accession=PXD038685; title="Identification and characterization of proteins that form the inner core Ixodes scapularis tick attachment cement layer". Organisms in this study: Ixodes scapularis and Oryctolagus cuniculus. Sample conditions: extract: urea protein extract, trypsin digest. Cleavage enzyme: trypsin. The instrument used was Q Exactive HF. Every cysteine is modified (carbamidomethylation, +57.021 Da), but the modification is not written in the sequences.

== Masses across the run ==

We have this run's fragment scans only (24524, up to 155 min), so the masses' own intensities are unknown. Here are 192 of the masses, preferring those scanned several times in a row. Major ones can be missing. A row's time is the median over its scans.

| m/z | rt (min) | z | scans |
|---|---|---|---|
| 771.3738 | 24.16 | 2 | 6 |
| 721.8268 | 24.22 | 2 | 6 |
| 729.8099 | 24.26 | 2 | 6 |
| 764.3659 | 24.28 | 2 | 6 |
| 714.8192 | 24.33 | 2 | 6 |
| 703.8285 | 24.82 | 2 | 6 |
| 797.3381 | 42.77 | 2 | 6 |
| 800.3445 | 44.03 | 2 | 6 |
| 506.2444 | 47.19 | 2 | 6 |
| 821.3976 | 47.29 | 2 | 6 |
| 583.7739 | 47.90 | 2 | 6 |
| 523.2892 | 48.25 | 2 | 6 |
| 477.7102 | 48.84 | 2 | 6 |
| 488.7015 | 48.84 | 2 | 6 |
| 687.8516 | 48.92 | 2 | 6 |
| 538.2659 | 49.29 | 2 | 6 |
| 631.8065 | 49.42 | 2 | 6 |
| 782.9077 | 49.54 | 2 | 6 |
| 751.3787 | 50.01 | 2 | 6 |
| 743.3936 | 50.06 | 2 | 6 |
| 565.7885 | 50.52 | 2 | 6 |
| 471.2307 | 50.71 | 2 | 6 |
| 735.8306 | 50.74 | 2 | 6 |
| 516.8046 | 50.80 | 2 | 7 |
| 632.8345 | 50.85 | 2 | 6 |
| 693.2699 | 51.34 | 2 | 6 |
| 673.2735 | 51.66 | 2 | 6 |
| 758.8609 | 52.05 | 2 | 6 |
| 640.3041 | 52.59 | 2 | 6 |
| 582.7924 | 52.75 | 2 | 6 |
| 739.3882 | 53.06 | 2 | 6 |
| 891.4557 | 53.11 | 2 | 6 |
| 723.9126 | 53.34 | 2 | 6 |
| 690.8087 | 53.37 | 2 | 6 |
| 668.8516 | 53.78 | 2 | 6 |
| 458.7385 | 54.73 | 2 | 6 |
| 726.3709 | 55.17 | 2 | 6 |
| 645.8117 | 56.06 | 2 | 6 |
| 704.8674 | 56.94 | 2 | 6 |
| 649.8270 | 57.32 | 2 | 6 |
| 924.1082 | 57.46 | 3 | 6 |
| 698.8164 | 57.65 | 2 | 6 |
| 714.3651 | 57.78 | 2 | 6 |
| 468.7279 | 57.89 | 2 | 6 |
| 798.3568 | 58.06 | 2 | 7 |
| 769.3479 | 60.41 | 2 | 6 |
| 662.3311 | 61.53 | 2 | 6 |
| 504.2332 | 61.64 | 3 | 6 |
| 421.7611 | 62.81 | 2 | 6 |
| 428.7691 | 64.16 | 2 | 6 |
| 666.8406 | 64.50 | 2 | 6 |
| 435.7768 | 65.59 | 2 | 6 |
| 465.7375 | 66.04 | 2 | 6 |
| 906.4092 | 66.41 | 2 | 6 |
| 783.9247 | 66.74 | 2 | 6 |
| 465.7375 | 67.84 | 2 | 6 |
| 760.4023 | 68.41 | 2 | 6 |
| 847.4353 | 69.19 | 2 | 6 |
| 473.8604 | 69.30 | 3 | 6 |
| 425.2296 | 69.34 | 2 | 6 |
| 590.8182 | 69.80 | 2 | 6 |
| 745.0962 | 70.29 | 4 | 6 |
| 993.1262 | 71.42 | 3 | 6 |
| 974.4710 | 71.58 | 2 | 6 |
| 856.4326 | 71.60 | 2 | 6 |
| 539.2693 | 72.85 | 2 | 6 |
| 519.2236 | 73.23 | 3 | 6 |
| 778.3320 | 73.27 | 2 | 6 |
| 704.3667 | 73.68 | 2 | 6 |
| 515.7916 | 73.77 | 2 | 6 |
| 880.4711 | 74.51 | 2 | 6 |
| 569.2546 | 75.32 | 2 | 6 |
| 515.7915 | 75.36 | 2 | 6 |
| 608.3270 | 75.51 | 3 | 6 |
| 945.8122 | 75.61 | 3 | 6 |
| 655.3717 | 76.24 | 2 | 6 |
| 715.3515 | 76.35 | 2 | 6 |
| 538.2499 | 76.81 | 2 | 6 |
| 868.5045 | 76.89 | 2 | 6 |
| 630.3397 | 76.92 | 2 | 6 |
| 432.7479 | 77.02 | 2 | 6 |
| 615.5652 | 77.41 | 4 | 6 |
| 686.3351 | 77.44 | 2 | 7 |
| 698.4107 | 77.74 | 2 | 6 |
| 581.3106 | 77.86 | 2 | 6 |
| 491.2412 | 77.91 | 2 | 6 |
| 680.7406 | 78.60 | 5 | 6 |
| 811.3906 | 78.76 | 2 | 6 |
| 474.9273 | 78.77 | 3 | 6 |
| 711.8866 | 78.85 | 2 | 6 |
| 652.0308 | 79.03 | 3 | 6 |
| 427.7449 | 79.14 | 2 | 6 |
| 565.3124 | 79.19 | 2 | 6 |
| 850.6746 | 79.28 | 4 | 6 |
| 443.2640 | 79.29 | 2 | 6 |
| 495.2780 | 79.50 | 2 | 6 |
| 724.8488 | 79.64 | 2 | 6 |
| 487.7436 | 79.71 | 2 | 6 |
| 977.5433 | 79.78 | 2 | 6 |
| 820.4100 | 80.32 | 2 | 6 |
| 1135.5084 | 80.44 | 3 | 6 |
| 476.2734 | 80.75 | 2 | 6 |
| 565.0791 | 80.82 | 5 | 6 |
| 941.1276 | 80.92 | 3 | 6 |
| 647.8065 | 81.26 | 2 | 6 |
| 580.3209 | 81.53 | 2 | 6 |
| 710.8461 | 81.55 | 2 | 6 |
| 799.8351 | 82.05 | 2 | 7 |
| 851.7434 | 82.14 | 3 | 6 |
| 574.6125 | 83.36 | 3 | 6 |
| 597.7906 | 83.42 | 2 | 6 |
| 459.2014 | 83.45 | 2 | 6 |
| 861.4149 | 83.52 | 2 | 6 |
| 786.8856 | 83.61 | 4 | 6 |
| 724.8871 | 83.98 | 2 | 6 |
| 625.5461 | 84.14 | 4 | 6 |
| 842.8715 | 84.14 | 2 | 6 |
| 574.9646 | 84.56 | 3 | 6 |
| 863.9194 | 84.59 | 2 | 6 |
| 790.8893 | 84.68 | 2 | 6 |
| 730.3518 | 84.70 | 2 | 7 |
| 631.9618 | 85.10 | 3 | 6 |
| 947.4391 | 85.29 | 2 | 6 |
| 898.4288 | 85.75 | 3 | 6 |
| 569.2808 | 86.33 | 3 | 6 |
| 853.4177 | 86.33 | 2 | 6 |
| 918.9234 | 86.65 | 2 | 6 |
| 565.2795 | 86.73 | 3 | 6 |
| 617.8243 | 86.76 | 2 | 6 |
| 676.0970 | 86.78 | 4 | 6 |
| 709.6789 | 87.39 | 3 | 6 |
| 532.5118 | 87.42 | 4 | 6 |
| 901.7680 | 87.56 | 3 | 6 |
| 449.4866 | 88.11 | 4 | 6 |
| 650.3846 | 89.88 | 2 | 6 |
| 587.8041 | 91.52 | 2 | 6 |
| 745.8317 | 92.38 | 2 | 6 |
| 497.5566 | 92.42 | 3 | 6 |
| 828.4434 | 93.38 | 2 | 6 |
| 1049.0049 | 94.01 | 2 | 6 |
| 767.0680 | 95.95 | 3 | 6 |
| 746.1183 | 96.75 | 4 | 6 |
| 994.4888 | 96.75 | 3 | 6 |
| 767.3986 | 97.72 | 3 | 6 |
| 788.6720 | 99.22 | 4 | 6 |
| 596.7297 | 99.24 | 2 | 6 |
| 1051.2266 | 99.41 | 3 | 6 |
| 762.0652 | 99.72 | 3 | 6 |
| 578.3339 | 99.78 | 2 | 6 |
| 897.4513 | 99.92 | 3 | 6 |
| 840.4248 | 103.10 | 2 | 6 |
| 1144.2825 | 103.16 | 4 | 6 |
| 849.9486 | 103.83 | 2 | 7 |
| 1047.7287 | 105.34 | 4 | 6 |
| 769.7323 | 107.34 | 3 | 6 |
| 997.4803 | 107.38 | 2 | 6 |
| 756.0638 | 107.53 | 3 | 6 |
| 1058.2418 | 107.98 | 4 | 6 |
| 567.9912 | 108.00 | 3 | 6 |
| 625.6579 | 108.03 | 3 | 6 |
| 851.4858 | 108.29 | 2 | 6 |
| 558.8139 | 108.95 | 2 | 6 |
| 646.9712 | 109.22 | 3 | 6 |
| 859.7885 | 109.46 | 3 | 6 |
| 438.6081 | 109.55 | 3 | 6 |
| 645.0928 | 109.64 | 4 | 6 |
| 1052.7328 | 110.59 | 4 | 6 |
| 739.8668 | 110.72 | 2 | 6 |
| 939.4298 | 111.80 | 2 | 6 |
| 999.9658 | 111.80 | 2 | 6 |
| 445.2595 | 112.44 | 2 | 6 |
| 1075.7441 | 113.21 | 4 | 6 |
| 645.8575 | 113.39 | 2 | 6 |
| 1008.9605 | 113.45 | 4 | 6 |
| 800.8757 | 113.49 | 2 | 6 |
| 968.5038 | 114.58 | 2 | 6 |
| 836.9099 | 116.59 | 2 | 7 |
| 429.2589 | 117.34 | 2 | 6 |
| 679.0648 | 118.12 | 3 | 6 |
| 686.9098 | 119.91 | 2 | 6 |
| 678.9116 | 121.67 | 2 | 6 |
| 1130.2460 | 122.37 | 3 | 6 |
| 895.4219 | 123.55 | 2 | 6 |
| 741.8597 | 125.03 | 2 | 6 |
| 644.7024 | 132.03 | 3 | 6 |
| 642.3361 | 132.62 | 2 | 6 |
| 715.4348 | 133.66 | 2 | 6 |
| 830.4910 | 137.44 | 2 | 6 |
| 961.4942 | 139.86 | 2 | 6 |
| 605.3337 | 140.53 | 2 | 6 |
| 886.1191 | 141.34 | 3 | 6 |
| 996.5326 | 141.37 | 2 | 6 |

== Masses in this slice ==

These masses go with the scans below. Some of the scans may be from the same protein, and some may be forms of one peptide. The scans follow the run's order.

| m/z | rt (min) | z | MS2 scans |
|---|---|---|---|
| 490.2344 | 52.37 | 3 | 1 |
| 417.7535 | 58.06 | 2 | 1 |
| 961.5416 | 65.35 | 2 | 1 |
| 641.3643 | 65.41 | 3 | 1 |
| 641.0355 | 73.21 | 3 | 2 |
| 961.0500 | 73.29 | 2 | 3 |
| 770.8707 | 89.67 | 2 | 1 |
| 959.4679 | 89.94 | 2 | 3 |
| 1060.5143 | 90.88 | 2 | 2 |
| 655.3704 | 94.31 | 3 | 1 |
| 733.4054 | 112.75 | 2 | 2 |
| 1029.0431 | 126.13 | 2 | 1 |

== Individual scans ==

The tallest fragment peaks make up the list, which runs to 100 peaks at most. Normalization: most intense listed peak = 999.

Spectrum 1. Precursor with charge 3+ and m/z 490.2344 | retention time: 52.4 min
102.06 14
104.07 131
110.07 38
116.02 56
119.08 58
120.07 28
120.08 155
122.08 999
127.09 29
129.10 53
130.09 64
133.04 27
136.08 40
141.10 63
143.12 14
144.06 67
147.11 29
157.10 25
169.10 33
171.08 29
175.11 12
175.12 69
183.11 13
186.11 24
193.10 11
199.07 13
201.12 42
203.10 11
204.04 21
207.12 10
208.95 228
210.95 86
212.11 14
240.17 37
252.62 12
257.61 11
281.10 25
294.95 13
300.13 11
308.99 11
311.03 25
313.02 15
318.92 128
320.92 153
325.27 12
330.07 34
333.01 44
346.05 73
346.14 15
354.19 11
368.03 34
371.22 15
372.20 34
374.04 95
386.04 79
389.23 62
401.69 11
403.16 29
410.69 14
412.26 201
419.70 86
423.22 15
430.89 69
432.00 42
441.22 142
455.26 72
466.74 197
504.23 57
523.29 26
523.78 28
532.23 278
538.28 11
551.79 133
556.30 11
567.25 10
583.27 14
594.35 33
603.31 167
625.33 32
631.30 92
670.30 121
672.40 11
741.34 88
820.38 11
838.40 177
Top candidate: RGGTCVPASTCFR (confidence 99%)
Marked peaks:
175.12 → y1+
583.27 → y4+
670.30 → y5+
741.34 → y6+
838.40 → y7+
419.70 → y7++
372.20 → b4+
532.23 → b5+
631.30 → b6+
820.38 → y7-H2O+
410.69 → y7-H2O++
354.19 → b4-H2O+
257.61 → b5-H2O++
603.31 → a6+
120.08 → imm(F)
133.04 → imm(C(cam))

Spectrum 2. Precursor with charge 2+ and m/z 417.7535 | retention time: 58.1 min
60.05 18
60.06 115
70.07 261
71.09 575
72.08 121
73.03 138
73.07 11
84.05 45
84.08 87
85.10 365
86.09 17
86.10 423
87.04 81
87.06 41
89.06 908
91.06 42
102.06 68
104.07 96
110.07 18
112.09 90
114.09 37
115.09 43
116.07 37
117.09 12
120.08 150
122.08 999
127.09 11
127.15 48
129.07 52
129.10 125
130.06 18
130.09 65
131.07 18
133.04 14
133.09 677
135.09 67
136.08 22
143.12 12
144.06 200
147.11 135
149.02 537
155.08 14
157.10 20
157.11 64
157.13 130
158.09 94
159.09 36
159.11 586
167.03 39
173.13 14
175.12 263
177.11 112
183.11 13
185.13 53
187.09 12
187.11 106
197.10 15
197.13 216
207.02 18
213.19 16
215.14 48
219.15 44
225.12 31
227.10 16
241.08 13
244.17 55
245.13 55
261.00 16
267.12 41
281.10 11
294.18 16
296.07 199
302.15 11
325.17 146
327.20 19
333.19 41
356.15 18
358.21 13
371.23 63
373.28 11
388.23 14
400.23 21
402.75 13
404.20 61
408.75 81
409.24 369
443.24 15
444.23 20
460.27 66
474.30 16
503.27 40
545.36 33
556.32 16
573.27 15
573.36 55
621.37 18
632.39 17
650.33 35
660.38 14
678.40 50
Top candidate: RGFVLSR (confidence 99%)
Marked peaks:
175.12 → y1+
474.30 → y4+
621.37 → y5+
678.40 → y6+
460.27 → b4+
573.36 → b5+
660.38 → b6+
157.11 → y1-H2O+
158.09 → y1-NH3+
245.13 → y2-NH3+
358.21 → y3-NH3+
197.10 → b2-NH3+
443.24 → b4-NH3+
556.32 → b5-NH3+
545.36 → a5+
408.75 → prec-H2O++
409.24 → prec-NH3++
60.05 → imm(S)
72.08 → imm(V)
86.10 → imm(L/I)
112.09 → imm(R-NH3)
120.08 → imm(F)

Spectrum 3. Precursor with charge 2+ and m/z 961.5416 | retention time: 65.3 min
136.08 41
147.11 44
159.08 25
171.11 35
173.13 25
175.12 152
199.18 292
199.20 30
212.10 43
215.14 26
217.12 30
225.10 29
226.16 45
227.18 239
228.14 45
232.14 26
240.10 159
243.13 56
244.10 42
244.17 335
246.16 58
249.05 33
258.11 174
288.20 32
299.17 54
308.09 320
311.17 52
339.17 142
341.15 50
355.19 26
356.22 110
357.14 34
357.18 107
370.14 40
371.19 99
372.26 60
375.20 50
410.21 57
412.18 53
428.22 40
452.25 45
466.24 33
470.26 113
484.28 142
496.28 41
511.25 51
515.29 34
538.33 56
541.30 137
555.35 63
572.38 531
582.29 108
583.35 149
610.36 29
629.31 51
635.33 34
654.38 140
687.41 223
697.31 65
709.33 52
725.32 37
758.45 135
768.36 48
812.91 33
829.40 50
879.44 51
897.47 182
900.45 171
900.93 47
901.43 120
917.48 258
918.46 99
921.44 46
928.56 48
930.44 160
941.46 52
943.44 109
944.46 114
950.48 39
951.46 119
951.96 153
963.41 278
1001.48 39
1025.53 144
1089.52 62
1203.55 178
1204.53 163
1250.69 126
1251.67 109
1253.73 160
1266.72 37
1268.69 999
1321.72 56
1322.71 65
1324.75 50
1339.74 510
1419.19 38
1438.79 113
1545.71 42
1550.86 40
Top candidate: LIEQVAPNEAVAN(+0.98)SLKPK (confidence 99%)
Marked peaks:
147.11 → y1+
244.17 → y2+
372.26 → y3+
572.38 → y5+
687.41 → y6+
758.45 → y7+
928.56 → y9+
1268.69 → y12+
1339.74 → y13+
1438.79 → y14+
227.18 → b2+
356.22 → b3+
484.28 → b4+
583.35 → b5+
654.38 → b6+
226.16 → y2-H2O+
555.35 → y5-NH3+
1250.69 → y12-H2O+
1251.67 → y12-NH3+
1321.72 → y13-H2O+
1322.71 → y13-NH3+
199.18 → a2+
171.11 → internal VA
212.10 → internal PN
215.14 → internal IE-CO
228.14 → internal QV
240.10 → internal EQ-H2O
243.13 → internal IE
244.10 → internal NE
258.11 → internal EQ
299.17 → internal QVA
339.17 → internal EQV-H2O
341.15 → internal PNE
357.18 → internal EQV
371.19 → internal IEQ
412.18 → internal APNE
428.22 → internal EQVA
470.26 → internal IEQV
511.25 → internal PNEAV
582.29 → internal PNEAVA

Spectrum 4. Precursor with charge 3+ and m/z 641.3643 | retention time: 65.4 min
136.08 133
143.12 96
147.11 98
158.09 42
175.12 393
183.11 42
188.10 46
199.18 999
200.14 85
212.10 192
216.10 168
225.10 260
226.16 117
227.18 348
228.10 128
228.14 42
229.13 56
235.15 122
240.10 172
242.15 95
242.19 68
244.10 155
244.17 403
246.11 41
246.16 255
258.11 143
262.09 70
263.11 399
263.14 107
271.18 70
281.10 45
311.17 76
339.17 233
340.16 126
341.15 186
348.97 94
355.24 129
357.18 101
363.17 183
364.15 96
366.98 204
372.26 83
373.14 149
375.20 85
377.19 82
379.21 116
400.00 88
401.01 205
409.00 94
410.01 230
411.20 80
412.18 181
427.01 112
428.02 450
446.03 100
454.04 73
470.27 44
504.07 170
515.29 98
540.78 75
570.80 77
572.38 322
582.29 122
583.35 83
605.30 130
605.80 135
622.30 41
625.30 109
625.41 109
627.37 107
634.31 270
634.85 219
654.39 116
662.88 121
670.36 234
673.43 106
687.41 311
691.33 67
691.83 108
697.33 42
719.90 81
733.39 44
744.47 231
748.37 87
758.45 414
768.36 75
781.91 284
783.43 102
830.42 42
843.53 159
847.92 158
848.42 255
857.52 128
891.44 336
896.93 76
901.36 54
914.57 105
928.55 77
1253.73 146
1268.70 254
Same neutral mass as scan 3, at another charge and at about the same time. Recurring here: scan 3's y1+, y2+, y3+, y5+, y6+, y7+, y9+ and y12+.
Top candidate: LIEQVAPNEAVAN(+0.98)SLKPK (confidence 99%)
Marked peaks:
147.11 → y1+
244.17 → y2+
372.26 → y3+
572.38 → y5+
687.41 → y6+
758.45 → y7+
857.52 → y8+
928.55 → y9+
1268.70 → y12+
634.85 → y12++
670.36 → y13++
719.90 → y14++
227.18 → b2+
583.35 → b5+
654.39 → b6+
226.16 → y2-H2O+
355.24 → y3-NH3+
199.18 → a2+
242.15 → internal AVA
339.17 → internal EQV-H2O
341.15 → internal PNE
357.18 → internal EQV
412.18 → internal APNE
582.29 → internal PNEAVA

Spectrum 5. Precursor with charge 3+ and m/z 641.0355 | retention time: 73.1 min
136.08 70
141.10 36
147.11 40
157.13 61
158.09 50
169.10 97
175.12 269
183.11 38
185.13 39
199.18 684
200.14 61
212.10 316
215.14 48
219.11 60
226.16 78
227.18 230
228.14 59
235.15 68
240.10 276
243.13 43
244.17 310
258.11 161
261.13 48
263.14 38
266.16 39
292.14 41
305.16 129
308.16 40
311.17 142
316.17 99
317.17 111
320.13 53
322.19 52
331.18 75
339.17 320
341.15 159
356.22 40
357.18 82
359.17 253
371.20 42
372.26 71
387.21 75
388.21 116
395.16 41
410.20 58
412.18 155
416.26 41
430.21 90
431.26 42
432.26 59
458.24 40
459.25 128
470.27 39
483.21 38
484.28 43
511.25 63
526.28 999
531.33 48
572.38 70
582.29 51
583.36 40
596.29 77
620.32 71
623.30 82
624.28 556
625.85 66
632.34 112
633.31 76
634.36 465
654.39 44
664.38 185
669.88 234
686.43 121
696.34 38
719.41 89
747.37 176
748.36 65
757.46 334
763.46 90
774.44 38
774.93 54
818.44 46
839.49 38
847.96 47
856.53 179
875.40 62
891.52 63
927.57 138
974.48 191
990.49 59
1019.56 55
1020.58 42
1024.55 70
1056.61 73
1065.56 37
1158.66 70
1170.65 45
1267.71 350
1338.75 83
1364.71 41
Compared with scan 3, the neutral mass is about 0.98 Da lighter. Recurring here: that scan's b2+, b3+, b4+, b6+, y1+, y2+, y3+ and y5+. Moved by the same mass: scan 3's y6+ to 686.43, y7+ to 757.46, y9+ to 927.57, y12+ to 1267.71, y13+ to 1338.75.
Top candidate: LIEQVAPNEAVANSLKPK (confidence 99%)
Marked peaks:
147.11 → y1+
244.17 → y2+
372.26 → y3+
572.38 → y5+
686.43 → y6+
757.46 → y7+
856.53 → y8+
927.57 → y9+
1056.61 → y10+
1170.65 → y11+
1267.71 → y12+
634.36 → y12++
1338.75 → y13+
669.88 → y13++
719.41 → y14++
847.96 → y16++
227.18 → b2+
356.22 → b3+
484.28 → b4+
654.39 → b6+
1065.56 → b10+
226.16 → y2-H2O+
625.85 → y12-NH3++
774.44 → y15-H2O++
774.93 → y15-NH3++
199.18 → a2+
339.17 → internal EQV-H2O
341.15 → internal PNE
357.18 → internal EQV
371.20 → internal IEQ
412.18 → internal APNE
470.27 → internal IEQV
511.25 → internal PNEAV
582.29 → internal PNEAVA

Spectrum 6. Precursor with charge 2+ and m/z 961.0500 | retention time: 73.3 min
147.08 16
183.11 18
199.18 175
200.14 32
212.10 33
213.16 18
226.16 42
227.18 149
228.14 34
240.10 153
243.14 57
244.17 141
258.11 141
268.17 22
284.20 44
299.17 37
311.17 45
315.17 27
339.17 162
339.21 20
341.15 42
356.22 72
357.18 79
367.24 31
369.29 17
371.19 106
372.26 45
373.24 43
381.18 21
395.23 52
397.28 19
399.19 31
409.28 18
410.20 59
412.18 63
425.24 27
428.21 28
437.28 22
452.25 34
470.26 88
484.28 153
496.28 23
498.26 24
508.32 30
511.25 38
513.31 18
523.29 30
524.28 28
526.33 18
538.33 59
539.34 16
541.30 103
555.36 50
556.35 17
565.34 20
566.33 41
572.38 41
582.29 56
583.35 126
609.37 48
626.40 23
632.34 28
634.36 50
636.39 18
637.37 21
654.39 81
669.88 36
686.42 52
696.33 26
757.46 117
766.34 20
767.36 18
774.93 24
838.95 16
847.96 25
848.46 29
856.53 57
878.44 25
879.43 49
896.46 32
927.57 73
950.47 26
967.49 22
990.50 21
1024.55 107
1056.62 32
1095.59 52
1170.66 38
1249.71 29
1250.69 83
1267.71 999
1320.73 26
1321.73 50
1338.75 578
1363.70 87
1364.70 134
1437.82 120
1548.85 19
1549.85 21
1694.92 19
Same neutral mass as scan 5, at another charge and at about the same time. Shared peaks include scan 5's y9+, y10+, y11+, y12+, y12++, y13+, y13++ and y16++.
Top candidate: LIEQVAPNEAVANSLKPK (confidence 99%)
Marked peaks:
244.17 → y2+
372.26 → y3+
572.38 → y5+
686.42 → y6+
757.46 → y7+
856.53 → y8+
927.57 → y9+
1056.62 → y10+
1170.66 → y11+
1267.71 → y12+
634.36 → y12++
1338.75 → y13+
669.88 → y13++
1437.82 → y14+
1694.92 → y16+
847.96 → y16++
227.18 → b2+
356.22 → b3+
484.28 → b4+
583.35 → b5+
654.39 → b6+
1549.85 → b15+
226.16 → y2-H2O+
1249.71 → y12-H2O+
1250.69 → y12-NH3+
1320.73 → y13-H2O+
1321.73 → y13-NH3+
1548.85 → y15-NH3+
774.93 → y15-NH3++
838.95 → y16-H2O++
565.34 → b5-H2O+
566.33 → b5-NH3+
637.37 → b6-NH3+
848.46 → b8-NH3+
199.18 → a2+
200.14 → internal QV-CO
212.10 → internal PN
228.14 → internal QV
240.10 → internal EQ-H2O
243.14 → internal IE
258.11 → internal EQ
268.17 → internal VAP
299.17 → internal QVA
315.17 → internal NSL
339.17 → internal EQV-H2O
341.15 → internal PNE
357.18 → internal EQV
371.19 → internal IEQ
412.18 → internal APNE
470.26 → internal IEQV
511.25 → internal PNEAV
582.29 → internal PNEAVA

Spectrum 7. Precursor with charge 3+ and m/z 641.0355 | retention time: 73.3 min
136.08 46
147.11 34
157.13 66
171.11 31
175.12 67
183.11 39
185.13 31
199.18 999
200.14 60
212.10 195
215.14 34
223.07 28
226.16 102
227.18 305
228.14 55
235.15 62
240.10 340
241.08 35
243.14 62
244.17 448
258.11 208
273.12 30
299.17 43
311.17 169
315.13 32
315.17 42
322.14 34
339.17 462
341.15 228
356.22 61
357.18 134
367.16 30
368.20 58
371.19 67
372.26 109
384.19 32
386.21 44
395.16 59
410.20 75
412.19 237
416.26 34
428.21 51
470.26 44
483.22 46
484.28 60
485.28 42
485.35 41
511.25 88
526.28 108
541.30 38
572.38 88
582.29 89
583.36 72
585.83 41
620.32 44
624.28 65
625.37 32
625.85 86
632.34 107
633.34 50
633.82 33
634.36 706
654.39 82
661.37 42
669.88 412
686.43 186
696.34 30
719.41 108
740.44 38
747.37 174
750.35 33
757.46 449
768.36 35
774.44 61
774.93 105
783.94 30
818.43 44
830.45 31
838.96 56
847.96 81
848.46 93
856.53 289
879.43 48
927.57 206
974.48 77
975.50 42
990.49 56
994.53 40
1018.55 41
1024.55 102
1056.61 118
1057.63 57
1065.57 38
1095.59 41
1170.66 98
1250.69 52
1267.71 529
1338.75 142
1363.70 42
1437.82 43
Same precursor as scan 5 and at about the same time. Recurring here: scan 5's y10+, y11+, y12+, y12++, y13+, y13++, y14++ and y16++.
Top candidate: LIEQVAPNEAVANSLKPK (confidence 99%)
Marked peaks:
147.11 → y1+
244.17 → y2+
372.26 → y3+
485.35 → y4+
572.38 → y5+
686.43 → y6+
757.46 → y7+
856.53 → y8+
927.57 → y9+
1056.61 → y10+
1170.66 → y11+
585.83 → y11++
1267.71 → y12+
634.36 → y12++
1338.75 → y13+
669.88 → y13++
1437.82 → y14+
719.41 → y14++
847.96 → y16++
227.18 → b2+
356.22 → b3+
484.28 → b4+
654.39 → b6+
994.53 → b9+
1065.57 → b10+
226.16 → y2-H2O+
740.44 → y7-NH3+
1250.69 → y12-NH3+
625.85 → y12-NH3++
661.37 → y13-NH3++
774.44 → y15-H2O++
774.93 → y15-NH3++
838.96 → y16-H2O++
848.46 → b8-NH3+
199.18 → a2+
171.11 → internal VA
200.14 → internal QV-CO
212.10 → internal PN
215.14 → internal IE-CO
228.14 → internal QV
240.10 → internal EQ-H2O
243.14 → internal IE
258.11 → internal EQ
273.12 → internal ANS
299.17 → internal QVA
315.13 → internal NEA
315.17 → internal NSL
339.17 → internal EQV-H2O
341.15 → internal PNE
357.18 → internal EQV
371.19 → internal IEQ
386.21 → internal ANSL
412.19 → internal APNE
470.26 → internal IEQV
511.25 → internal PNEAV
582.29 → internal PNEAVA

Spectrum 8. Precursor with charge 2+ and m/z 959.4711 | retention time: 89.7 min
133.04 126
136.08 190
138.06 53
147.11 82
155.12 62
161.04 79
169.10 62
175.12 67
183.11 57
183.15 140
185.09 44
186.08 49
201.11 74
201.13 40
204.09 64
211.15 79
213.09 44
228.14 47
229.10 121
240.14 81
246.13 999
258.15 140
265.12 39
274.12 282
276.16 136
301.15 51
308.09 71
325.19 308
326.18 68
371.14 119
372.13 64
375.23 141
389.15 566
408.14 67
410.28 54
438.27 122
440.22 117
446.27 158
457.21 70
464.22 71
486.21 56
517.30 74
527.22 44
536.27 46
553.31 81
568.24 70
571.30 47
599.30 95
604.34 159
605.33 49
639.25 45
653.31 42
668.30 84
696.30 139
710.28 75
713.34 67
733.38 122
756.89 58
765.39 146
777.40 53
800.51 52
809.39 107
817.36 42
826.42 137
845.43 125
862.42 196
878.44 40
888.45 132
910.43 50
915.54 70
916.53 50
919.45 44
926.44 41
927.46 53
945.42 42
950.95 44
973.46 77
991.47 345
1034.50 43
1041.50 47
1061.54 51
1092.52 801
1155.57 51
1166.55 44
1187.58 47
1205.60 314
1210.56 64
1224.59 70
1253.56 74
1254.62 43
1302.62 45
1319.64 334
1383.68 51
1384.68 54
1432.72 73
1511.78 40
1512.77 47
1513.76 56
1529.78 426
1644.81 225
Top candidate: CIDPLNLTEEESAAVEK (confidence 90%)
Marked peaks:
147.11 → y1+
276.16 → y2+
375.23 → y3+
446.27 → y4+
517.30 → y5+
604.34 → y6+
733.38 → y7+
862.42 → y8+
991.47 → y9+
1092.52 → y10+
1205.60 → y11+
1319.64 → y12+
1432.72 → y13+
1529.78 → y14+
765.39 → y14++
1644.81 → y15+
274.12 → b2+
389.15 → b3+
486.21 → b4+
713.34 → b6+
826.42 → b7+
927.46 → b8+
258.15 → y2-H2O+
973.46 → y9-H2O+
1187.58 → y11-H2O+
1302.62 → y12-NH3+
1511.78 → y14-H2O+
756.89 → y14-NH3++
371.14 → b3-H2O+
696.30 → b6-NH3+
809.39 → b7-NH3+
910.43 → b8-NH3+
133.04 → a1+
246.13 → a2+
950.95 → prec-NH3++
183.15 → internal PL-CO
185.09 → internal DP-CO
211.15 → internal PL
213.09 → internal DP
228.14 → internal LN
325.19 → internal PLN
326.18 → internal IDP
438.27 → internal PLNL
440.22 → internal DPLN
1512.77 → y14-H2O+ 13C

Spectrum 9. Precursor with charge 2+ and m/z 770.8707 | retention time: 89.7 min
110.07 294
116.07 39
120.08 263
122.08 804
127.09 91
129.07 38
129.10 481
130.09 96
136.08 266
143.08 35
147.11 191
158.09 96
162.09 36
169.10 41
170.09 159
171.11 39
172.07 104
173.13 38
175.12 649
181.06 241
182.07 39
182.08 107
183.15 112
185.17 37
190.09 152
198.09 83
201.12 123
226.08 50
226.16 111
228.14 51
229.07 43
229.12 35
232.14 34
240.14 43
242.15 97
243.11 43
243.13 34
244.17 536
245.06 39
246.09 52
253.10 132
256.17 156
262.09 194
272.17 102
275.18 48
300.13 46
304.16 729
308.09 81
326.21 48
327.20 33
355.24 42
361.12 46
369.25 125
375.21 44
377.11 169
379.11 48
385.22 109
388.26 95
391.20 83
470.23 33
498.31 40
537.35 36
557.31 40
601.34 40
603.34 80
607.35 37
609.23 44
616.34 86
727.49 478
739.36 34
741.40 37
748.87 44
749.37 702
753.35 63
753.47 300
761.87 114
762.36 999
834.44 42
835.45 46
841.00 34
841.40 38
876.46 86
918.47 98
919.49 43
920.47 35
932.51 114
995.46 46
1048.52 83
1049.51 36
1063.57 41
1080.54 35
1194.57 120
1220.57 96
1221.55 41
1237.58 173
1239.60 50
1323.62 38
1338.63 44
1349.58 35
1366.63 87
Top candidate: no confident match

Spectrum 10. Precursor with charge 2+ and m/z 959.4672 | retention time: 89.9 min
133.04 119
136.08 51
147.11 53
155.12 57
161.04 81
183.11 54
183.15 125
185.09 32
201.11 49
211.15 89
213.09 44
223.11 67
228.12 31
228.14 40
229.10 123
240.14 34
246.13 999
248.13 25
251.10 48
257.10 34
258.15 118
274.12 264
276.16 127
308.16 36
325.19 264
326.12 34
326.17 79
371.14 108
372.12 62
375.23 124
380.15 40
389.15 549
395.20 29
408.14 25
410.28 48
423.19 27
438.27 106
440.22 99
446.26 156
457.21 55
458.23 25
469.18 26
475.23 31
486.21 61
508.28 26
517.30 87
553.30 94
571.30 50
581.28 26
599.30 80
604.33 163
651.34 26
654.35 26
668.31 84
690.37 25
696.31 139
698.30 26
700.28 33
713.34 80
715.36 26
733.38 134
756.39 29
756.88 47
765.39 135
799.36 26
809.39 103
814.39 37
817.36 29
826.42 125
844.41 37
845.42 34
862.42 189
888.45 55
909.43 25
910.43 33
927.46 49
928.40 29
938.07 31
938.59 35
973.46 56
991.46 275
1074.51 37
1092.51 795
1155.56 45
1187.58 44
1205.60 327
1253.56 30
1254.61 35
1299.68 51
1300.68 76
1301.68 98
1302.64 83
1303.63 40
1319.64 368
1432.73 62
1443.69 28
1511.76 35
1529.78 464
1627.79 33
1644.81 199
Same precursor as scan 8 and at about the same time. Recurring here: scan 8's y9+, y10+, y11+, y12+, y13+, y14+, y14++ and y15+.
Top candidate: CIDPLNLTEEESAAVEK (confidence 99%)
Marked peaks:
147.11 → y1+
276.16 → y2+
375.23 → y3+
446.26 → y4+
517.30 → y5+
604.33 → y6+
733.38 → y7+
862.42 → y8+
991.46 → y9+
1092.51 → y10+
1205.60 → y11+
1319.64 → y12+
1432.73 → y13+
1529.78 → y14+
765.39 → y14++
1644.81 → y15+
274.12 → b2+
389.15 → b3+
486.21 → b4+
713.34 → b6+
826.42 → b7+
927.46 → b8+
258.15 → y2-H2O+
715.36 → y7-H2O+
844.41 → y8-H2O+
973.46 → y9-H2O+
1074.51 → y10-H2O+
1187.58 → y11-H2O+
1511.76 → y14-H2O+
756.39 → y14-H2O++
756.88 → y14-NH3++
1627.79 → y15-NH3+
814.39 → y15-NH3++
371.14 → b3-H2O+
581.28 → b5-H2O+
696.31 → b6-NH3+
809.39 → b7-NH3+
910.43 → b8-NH3+
133.04 → a1+
246.13 → a2+
183.15 → internal PL-CO
185.09 → internal DP-CO
211.15 → internal PL
213.09 → internal DP
228.14 → internal LN
325.19 → internal PLN
438.27 → internal PLNL
440.22 → internal DPLN
458.23 → internal NLTE

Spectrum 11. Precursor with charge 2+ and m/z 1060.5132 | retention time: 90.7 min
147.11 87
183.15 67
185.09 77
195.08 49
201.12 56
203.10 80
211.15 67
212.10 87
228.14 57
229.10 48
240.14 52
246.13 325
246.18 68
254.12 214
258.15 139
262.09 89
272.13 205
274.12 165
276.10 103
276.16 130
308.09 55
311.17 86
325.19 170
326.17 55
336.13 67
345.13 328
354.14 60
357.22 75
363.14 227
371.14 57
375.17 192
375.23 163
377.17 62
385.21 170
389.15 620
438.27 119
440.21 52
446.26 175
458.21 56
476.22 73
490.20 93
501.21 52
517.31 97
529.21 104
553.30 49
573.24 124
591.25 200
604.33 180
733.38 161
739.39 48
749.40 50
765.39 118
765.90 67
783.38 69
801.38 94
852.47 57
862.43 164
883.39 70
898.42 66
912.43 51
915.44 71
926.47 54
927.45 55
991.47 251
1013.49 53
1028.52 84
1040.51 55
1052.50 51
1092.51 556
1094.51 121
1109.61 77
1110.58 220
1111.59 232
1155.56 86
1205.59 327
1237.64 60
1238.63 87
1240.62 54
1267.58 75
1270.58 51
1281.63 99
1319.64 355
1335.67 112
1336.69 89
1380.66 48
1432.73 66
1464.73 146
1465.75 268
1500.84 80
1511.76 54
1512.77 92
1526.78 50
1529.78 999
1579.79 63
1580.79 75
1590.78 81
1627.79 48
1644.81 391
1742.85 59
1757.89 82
Relative to scan 8, this peptide measures about 202.08 Da heavier. The peaks in common include that scan's y9+, y10+, y11+, y12+, y13+, y14+, y14++ and y15+. Moved by the same mass: scan 8's b3+ to 591.25 (b5+ here), b6+ to 915.44 (b8+ here), b7+ to 1028.52 (b9+ here).
Top candidate: TTCIDPLNLTEEESAAVEK (confidence 99%)
Marked peaks:
147.11 → y1+
276.16 → y2+
375.23 → y3+
446.26 → y4+
517.31 → y5+
604.33 → y6+
733.38 → y7+
862.43 → y8+
991.47 → y9+
1092.51 → y10+
1205.59 → y11+
1319.64 → y12+
1432.73 → y13+
1529.78 → y14+
765.39 → y14++
1644.81 → y15+
1757.89 → y16+
203.10 → b2+
363.14 → b3+
476.22 → b4+
591.25 → b5+
801.38 → b7+
915.44 → b8+
1028.52 → b9+
258.15 → y2-H2O+
357.22 → y3-H2O+
1511.76 → y14-H2O+
1512.77 → y14-NH3+
1627.79 → y15-NH3+
185.09 → b2-H2O+
345.13 → b3-H2O+
458.21 → b4-H2O+
573.24 → b5-H2O+
783.38 → b7-H2O+
898.42 → b8-NH3+
183.15 → internal PL-CO
211.15 → internal PL
228.14 → internal LN
246.13 → internal CI-CO
262.09 → internal TC
274.12 → internal CI
325.19 → internal PLN
326.17 → internal IDP
375.17 → internal TCI
389.15 → internal CID
438.27 → internal PLNL
490.20 → internal TCID

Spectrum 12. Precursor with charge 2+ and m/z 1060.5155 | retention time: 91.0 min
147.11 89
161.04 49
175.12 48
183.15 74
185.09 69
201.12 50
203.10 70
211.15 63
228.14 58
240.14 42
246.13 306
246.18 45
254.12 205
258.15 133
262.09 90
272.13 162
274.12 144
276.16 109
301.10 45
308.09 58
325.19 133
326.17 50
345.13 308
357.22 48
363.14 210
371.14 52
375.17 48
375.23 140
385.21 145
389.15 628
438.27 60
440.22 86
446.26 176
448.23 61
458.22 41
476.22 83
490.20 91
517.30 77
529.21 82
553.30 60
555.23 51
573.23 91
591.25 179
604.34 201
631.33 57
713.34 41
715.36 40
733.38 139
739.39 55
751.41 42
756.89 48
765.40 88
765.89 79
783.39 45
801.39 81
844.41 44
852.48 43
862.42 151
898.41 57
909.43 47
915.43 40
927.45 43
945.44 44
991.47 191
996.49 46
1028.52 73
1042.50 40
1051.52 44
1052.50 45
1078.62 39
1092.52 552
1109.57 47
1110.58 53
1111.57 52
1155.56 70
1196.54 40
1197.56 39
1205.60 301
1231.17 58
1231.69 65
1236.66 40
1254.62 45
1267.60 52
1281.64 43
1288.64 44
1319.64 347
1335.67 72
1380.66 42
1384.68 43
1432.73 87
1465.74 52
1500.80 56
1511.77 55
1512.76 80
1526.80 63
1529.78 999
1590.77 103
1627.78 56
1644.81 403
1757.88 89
Same precursor as scan 11 and at about the same time. Recurring here: that scan's y10+, y11+, y12+, y13+, y14+, y14++, y15+ and y16+.
Top candidate: TTCIDPLNLTEEESAAVEK (confidence 99%)
Marked peaks:
147.11 → y1+
276.16 → y2+
375.23 → y3+
446.26 → y4+
517.30 → y5+
604.34 → y6+
733.38 → y7+
862.42 → y8+
991.47 → y9+
1092.52 → y10+
1205.60 → y11+
1319.64 → y12+
1432.73 → y13+
1529.78 → y14+
765.40 → y14++
1644.81 → y15+
1757.88 → y16+
203.10 → b2+
363.14 → b3+
476.22 → b4+
591.25 → b5+
801.39 → b7+
915.43 → b8+
1028.52 → b9+
258.15 → y2-H2O+
357.22 → y3-H2O+
844.41 → y8-H2O+
1511.77 → y14-H2O+
1512.76 → y14-NH3+
756.89 → y14-NH3++
1627.78 → y15-NH3+
185.09 → b2-H2O+
345.13 → b3-H2O+
573.23 → b5-H2O+
898.41 → b8-NH3+
448.23 → a4+
183.15 → internal PL-CO
211.15 → internal PL
228.14 → internal LN
246.13 → internal CI-CO
262.09 → internal TC
274.12 → internal CI
325.19 → internal PLN
326.17 → internal IDP
375.17 → internal TCI
389.15 → internal CID
438.27 → internal PLNL
440.22 → internal DPLN
490.20 → internal TCID

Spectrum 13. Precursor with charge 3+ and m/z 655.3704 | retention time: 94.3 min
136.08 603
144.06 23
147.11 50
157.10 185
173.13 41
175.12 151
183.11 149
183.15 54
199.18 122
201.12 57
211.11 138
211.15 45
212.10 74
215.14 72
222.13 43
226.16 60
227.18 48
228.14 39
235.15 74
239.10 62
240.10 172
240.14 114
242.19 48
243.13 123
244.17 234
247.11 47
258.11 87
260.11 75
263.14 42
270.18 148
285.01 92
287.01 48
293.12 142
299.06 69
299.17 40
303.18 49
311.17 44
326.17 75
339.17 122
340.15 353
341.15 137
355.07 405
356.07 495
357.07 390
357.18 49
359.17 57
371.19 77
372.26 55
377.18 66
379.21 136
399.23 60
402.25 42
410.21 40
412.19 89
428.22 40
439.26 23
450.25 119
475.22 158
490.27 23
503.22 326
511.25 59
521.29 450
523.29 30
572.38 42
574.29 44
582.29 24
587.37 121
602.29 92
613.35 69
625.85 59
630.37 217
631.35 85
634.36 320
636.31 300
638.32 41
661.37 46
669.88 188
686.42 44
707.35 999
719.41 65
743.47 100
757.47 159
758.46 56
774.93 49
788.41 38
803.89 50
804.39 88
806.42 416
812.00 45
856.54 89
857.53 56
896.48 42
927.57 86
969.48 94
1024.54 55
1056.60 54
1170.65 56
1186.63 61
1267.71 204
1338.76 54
Compared with scan 6, this peptide measures about 43.00 Da heavier. Recurring here: scan 6's y8+, y9+, y10+, y11+, y12+, y12++, y13+ and y13++. Shifted by that mass: that scan's b2+ to 270.18, b3+ to 399.23.
Top candidate: (+43.01)-LIEQVAPNEAVANSLKPK (confidence 85%)
Marked peaks:
147.11 → y1+
244.17 → y2+
372.26 → y3+
572.38 → y5+
686.42 → y6+
757.47 → y7+
856.54 → y8+
927.57 → y9+
1056.60 → y10+
1170.65 → y11+
1267.71 → y12+
634.36 → y12++
1338.76 → y13+
669.88 → y13++
719.41 → y14++
157.10 → b1+
270.18 → b2+
399.23 → b3+
226.16 → y2-H2O+
625.85 → y12-NH3++
661.37 → y13-NH3++
774.93 → y15-NH3++
242.19 → a2+

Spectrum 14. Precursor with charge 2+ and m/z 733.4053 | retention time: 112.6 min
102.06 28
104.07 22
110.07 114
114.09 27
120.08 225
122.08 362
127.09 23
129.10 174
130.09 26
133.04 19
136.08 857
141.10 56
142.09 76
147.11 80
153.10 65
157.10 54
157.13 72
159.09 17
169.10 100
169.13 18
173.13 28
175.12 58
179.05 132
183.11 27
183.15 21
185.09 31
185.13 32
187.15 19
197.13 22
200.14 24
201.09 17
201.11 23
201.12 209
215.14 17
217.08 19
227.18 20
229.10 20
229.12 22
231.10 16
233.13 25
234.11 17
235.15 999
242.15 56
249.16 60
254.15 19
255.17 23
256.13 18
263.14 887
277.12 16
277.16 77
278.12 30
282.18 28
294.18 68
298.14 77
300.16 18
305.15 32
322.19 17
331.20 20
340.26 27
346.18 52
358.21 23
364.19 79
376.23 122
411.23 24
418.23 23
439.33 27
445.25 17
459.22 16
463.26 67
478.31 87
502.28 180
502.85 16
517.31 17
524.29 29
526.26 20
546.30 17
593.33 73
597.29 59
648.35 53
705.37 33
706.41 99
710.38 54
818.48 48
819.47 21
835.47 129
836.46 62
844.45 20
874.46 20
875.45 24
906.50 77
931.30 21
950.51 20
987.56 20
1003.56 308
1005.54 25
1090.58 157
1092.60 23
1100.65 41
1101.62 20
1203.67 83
Top candidate: VYLSPAEIDALFK (confidence 99%)
Marked peaks:
147.11 → y1+
294.18 → y2+
478.31 → y4+
593.33 → y5+
706.41 → y6+
835.47 → y7+
418.23 → y7++
906.50 → y8+
1003.56 → y9+
502.28 → y9++
1090.58 → y10+
1203.67 → y11+
263.14 → b2+
376.23 → b3+
463.26 → b4+
129.10 → y1-H2O+
130.09 → y1-NH3+
277.16 → y2-NH3+
358.21 → b3-H2O+
445.25 → b4-H2O+
235.15 → a2+
141.10 → internal PA-CO
157.10 → internal SP-CO
157.13 → internal AL-CO
169.10 → internal PA
173.13 → internal LS-CO
183.11 → internal LS-H2O
185.09 → internal SP
185.13 → internal AL
201.09 → internal AE
201.12 → internal LS
229.12 → internal ID
256.13 → internal SPA
298.14 → internal PAE
300.16 → internal IDA
346.18 → internal YLS-H2O
364.19 → internal YLS
411.23 → internal PAEI
597.29 → internal PAEIDA
102.06 → imm(E)
120.08 → imm(F)
136.08 → imm(Y)

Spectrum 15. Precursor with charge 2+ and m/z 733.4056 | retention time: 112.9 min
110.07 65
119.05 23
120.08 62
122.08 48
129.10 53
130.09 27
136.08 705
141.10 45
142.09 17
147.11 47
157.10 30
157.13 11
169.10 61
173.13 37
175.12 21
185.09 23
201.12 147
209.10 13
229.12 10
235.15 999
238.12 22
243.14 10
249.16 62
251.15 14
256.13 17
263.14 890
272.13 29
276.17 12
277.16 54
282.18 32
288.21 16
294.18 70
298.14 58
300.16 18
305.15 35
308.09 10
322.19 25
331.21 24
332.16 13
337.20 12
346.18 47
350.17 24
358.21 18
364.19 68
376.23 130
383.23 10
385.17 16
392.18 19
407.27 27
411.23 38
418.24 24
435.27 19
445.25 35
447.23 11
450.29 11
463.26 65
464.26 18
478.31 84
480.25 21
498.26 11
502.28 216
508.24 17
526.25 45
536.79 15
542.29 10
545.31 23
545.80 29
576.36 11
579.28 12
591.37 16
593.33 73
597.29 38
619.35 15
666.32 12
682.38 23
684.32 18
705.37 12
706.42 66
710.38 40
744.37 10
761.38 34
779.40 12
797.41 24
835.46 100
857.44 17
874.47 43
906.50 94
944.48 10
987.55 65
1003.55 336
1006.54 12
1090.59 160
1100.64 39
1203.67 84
Same precursor as scan 14 and at about the same time. Shared peaks include scan 14's y6+, y7+, y7++, y8+, y9+, y9++, y10+ and y11+.
Top candidate: VYLSPAEIDALFK (confidence 99%)
Marked peaks:
147.11 → y1+
294.18 → y2+
407.27 → y3+
478.31 → y4+
593.33 → y5+
706.42 → y6+
835.46 → y7+
418.24 → y7++
906.50 → y8+
1003.55 → y9+
502.28 → y9++
1090.59 → y10+
545.80 → y10++
1203.67 → y11+
263.14 → b2+
376.23 → b3+
463.26 → b4+
129.10 → y1-H2O+
130.09 → y1-NH3+
276.17 → y2-H2O+
277.16 → y2-NH3+
536.79 → y10-H2O++
358.21 → b3-H2O+
445.25 → b4-H2O+
235.15 → a2+
141.10 → internal PA-CO
157.10 → internal SP-CO
169.10 → internal PA
173.13 → internal LS-CO
185.09 → internal SP
201.12 → internal LS
229.12 → internal ID
238.12 → internal SPA-H2O
243.14 → internal EI
256.13 → internal SPA
298.14 → internal PAE
300.16 → internal IDA
346.18 → internal YLS-H2O
364.19 → internal YLS
385.17 → internal SPAE
411.23 → internal PAEI
447.23 → internal DALF
526.25 → internal PAEID
597.29 → internal PAEIDA
120.08 → imm(F)
136.08 → imm(Y)

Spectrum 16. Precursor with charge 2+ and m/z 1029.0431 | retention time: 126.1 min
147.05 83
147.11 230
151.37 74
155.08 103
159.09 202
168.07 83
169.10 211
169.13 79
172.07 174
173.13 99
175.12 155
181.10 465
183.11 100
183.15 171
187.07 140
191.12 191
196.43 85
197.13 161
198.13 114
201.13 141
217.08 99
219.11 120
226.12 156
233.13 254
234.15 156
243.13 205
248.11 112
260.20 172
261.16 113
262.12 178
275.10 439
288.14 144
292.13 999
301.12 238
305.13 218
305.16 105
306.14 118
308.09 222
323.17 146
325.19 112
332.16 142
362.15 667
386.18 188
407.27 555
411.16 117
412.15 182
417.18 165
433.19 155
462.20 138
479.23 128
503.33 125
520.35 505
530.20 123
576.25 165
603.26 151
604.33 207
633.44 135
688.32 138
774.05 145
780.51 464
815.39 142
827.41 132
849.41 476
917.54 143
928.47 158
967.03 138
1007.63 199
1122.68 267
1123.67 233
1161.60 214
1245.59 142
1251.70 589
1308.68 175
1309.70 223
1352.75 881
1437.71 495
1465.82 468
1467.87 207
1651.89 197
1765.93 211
Top candidate: YQNGELTEDQVFLLFLK (confidence 99%)
Marked peaks:
147.11 → y1+
260.20 → y2+
407.27 → y3+
520.35 → y4+
633.44 → y5+
780.51 → y6+
1007.63 → y8+
1251.70 → y10+
1352.75 → y11+
1465.82 → y12+
1651.89 → y14+
1765.93 → y15+
292.13 → b2+
503.33 → y4-NH3+
275.10 → b2-NH3+
301.12 → internal NGE

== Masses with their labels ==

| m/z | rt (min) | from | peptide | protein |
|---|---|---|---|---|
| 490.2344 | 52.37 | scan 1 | RGGTCVPASTCFR | Chymotrypsin-elastase inhibitor ixodidin, putative (B7Q786) |
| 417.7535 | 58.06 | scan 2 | RGFVLSR | Chymotrypsin-elastase inhibitor ixodidin, putative (B7Q786) |
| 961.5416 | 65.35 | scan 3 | LIEQVAPNEAVAN(+0.98)SLKPK | Secreted salivary gland peptide, putative (B7PBF3) |
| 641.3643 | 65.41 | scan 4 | LIEQVAPNEAVAN(+0.98)SLKPK | Secreted salivary gland peptide, putative (B7PBF3) |
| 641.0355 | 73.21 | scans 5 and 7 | LIEQVAPNEAVANSLKPK | Secreted salivary gland peptide, putative (B7PBF3) |
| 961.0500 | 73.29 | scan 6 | LIEQVAPNEAVANSLKPK | Secreted salivary gland peptide, putative (B7PBF3) |
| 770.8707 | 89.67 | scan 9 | unassigned | - |
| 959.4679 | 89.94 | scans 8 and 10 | CIDPLNLTEEESAAVEK | Secreted salivary gland peptide, putative (B7PBF3) |
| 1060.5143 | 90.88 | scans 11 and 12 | TTCIDPLNLTEEESAAVEK | Secreted salivary gland peptide, putative (B7PBF3) |
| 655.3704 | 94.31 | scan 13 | (+43.01)-LIEQVAPNEAVANSLKPK | Secreted salivary gland peptide, putative (B7PBF3) |
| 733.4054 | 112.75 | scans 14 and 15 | VYLSPAEIDALFK | Calcyphosine/tpp, putative (B7Q5Y1) |
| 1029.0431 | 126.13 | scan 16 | YQNGELTEDQVFLLFLK | Calcyphosine/tpp, putative (B7Q5Y1) |

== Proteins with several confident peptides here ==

- Scans 1 and 2: 2 peptides of Chymotrypsin-elastase inhibitor ixodidin, putative (IscW_ISCW024629, B7Q786). These scans cover residues 46-65 of its 68 residues.
- Scans 3, 4, 5, 6, 7, 8, 10, 11, 12 and 13: 3 peptides of Secreted salivary gland peptide, putative (IscW_ISCW003124, B7PBF3). These scans cover residues 92-110 and 130-147 of its 167 residues.
- Scans 14, 15 and 16: 2 peptides of Calcyphosine/tpp, putative (8036375, B7Q5Y1). These scans cover residues 13-25 and 88-104 of its 148 residues.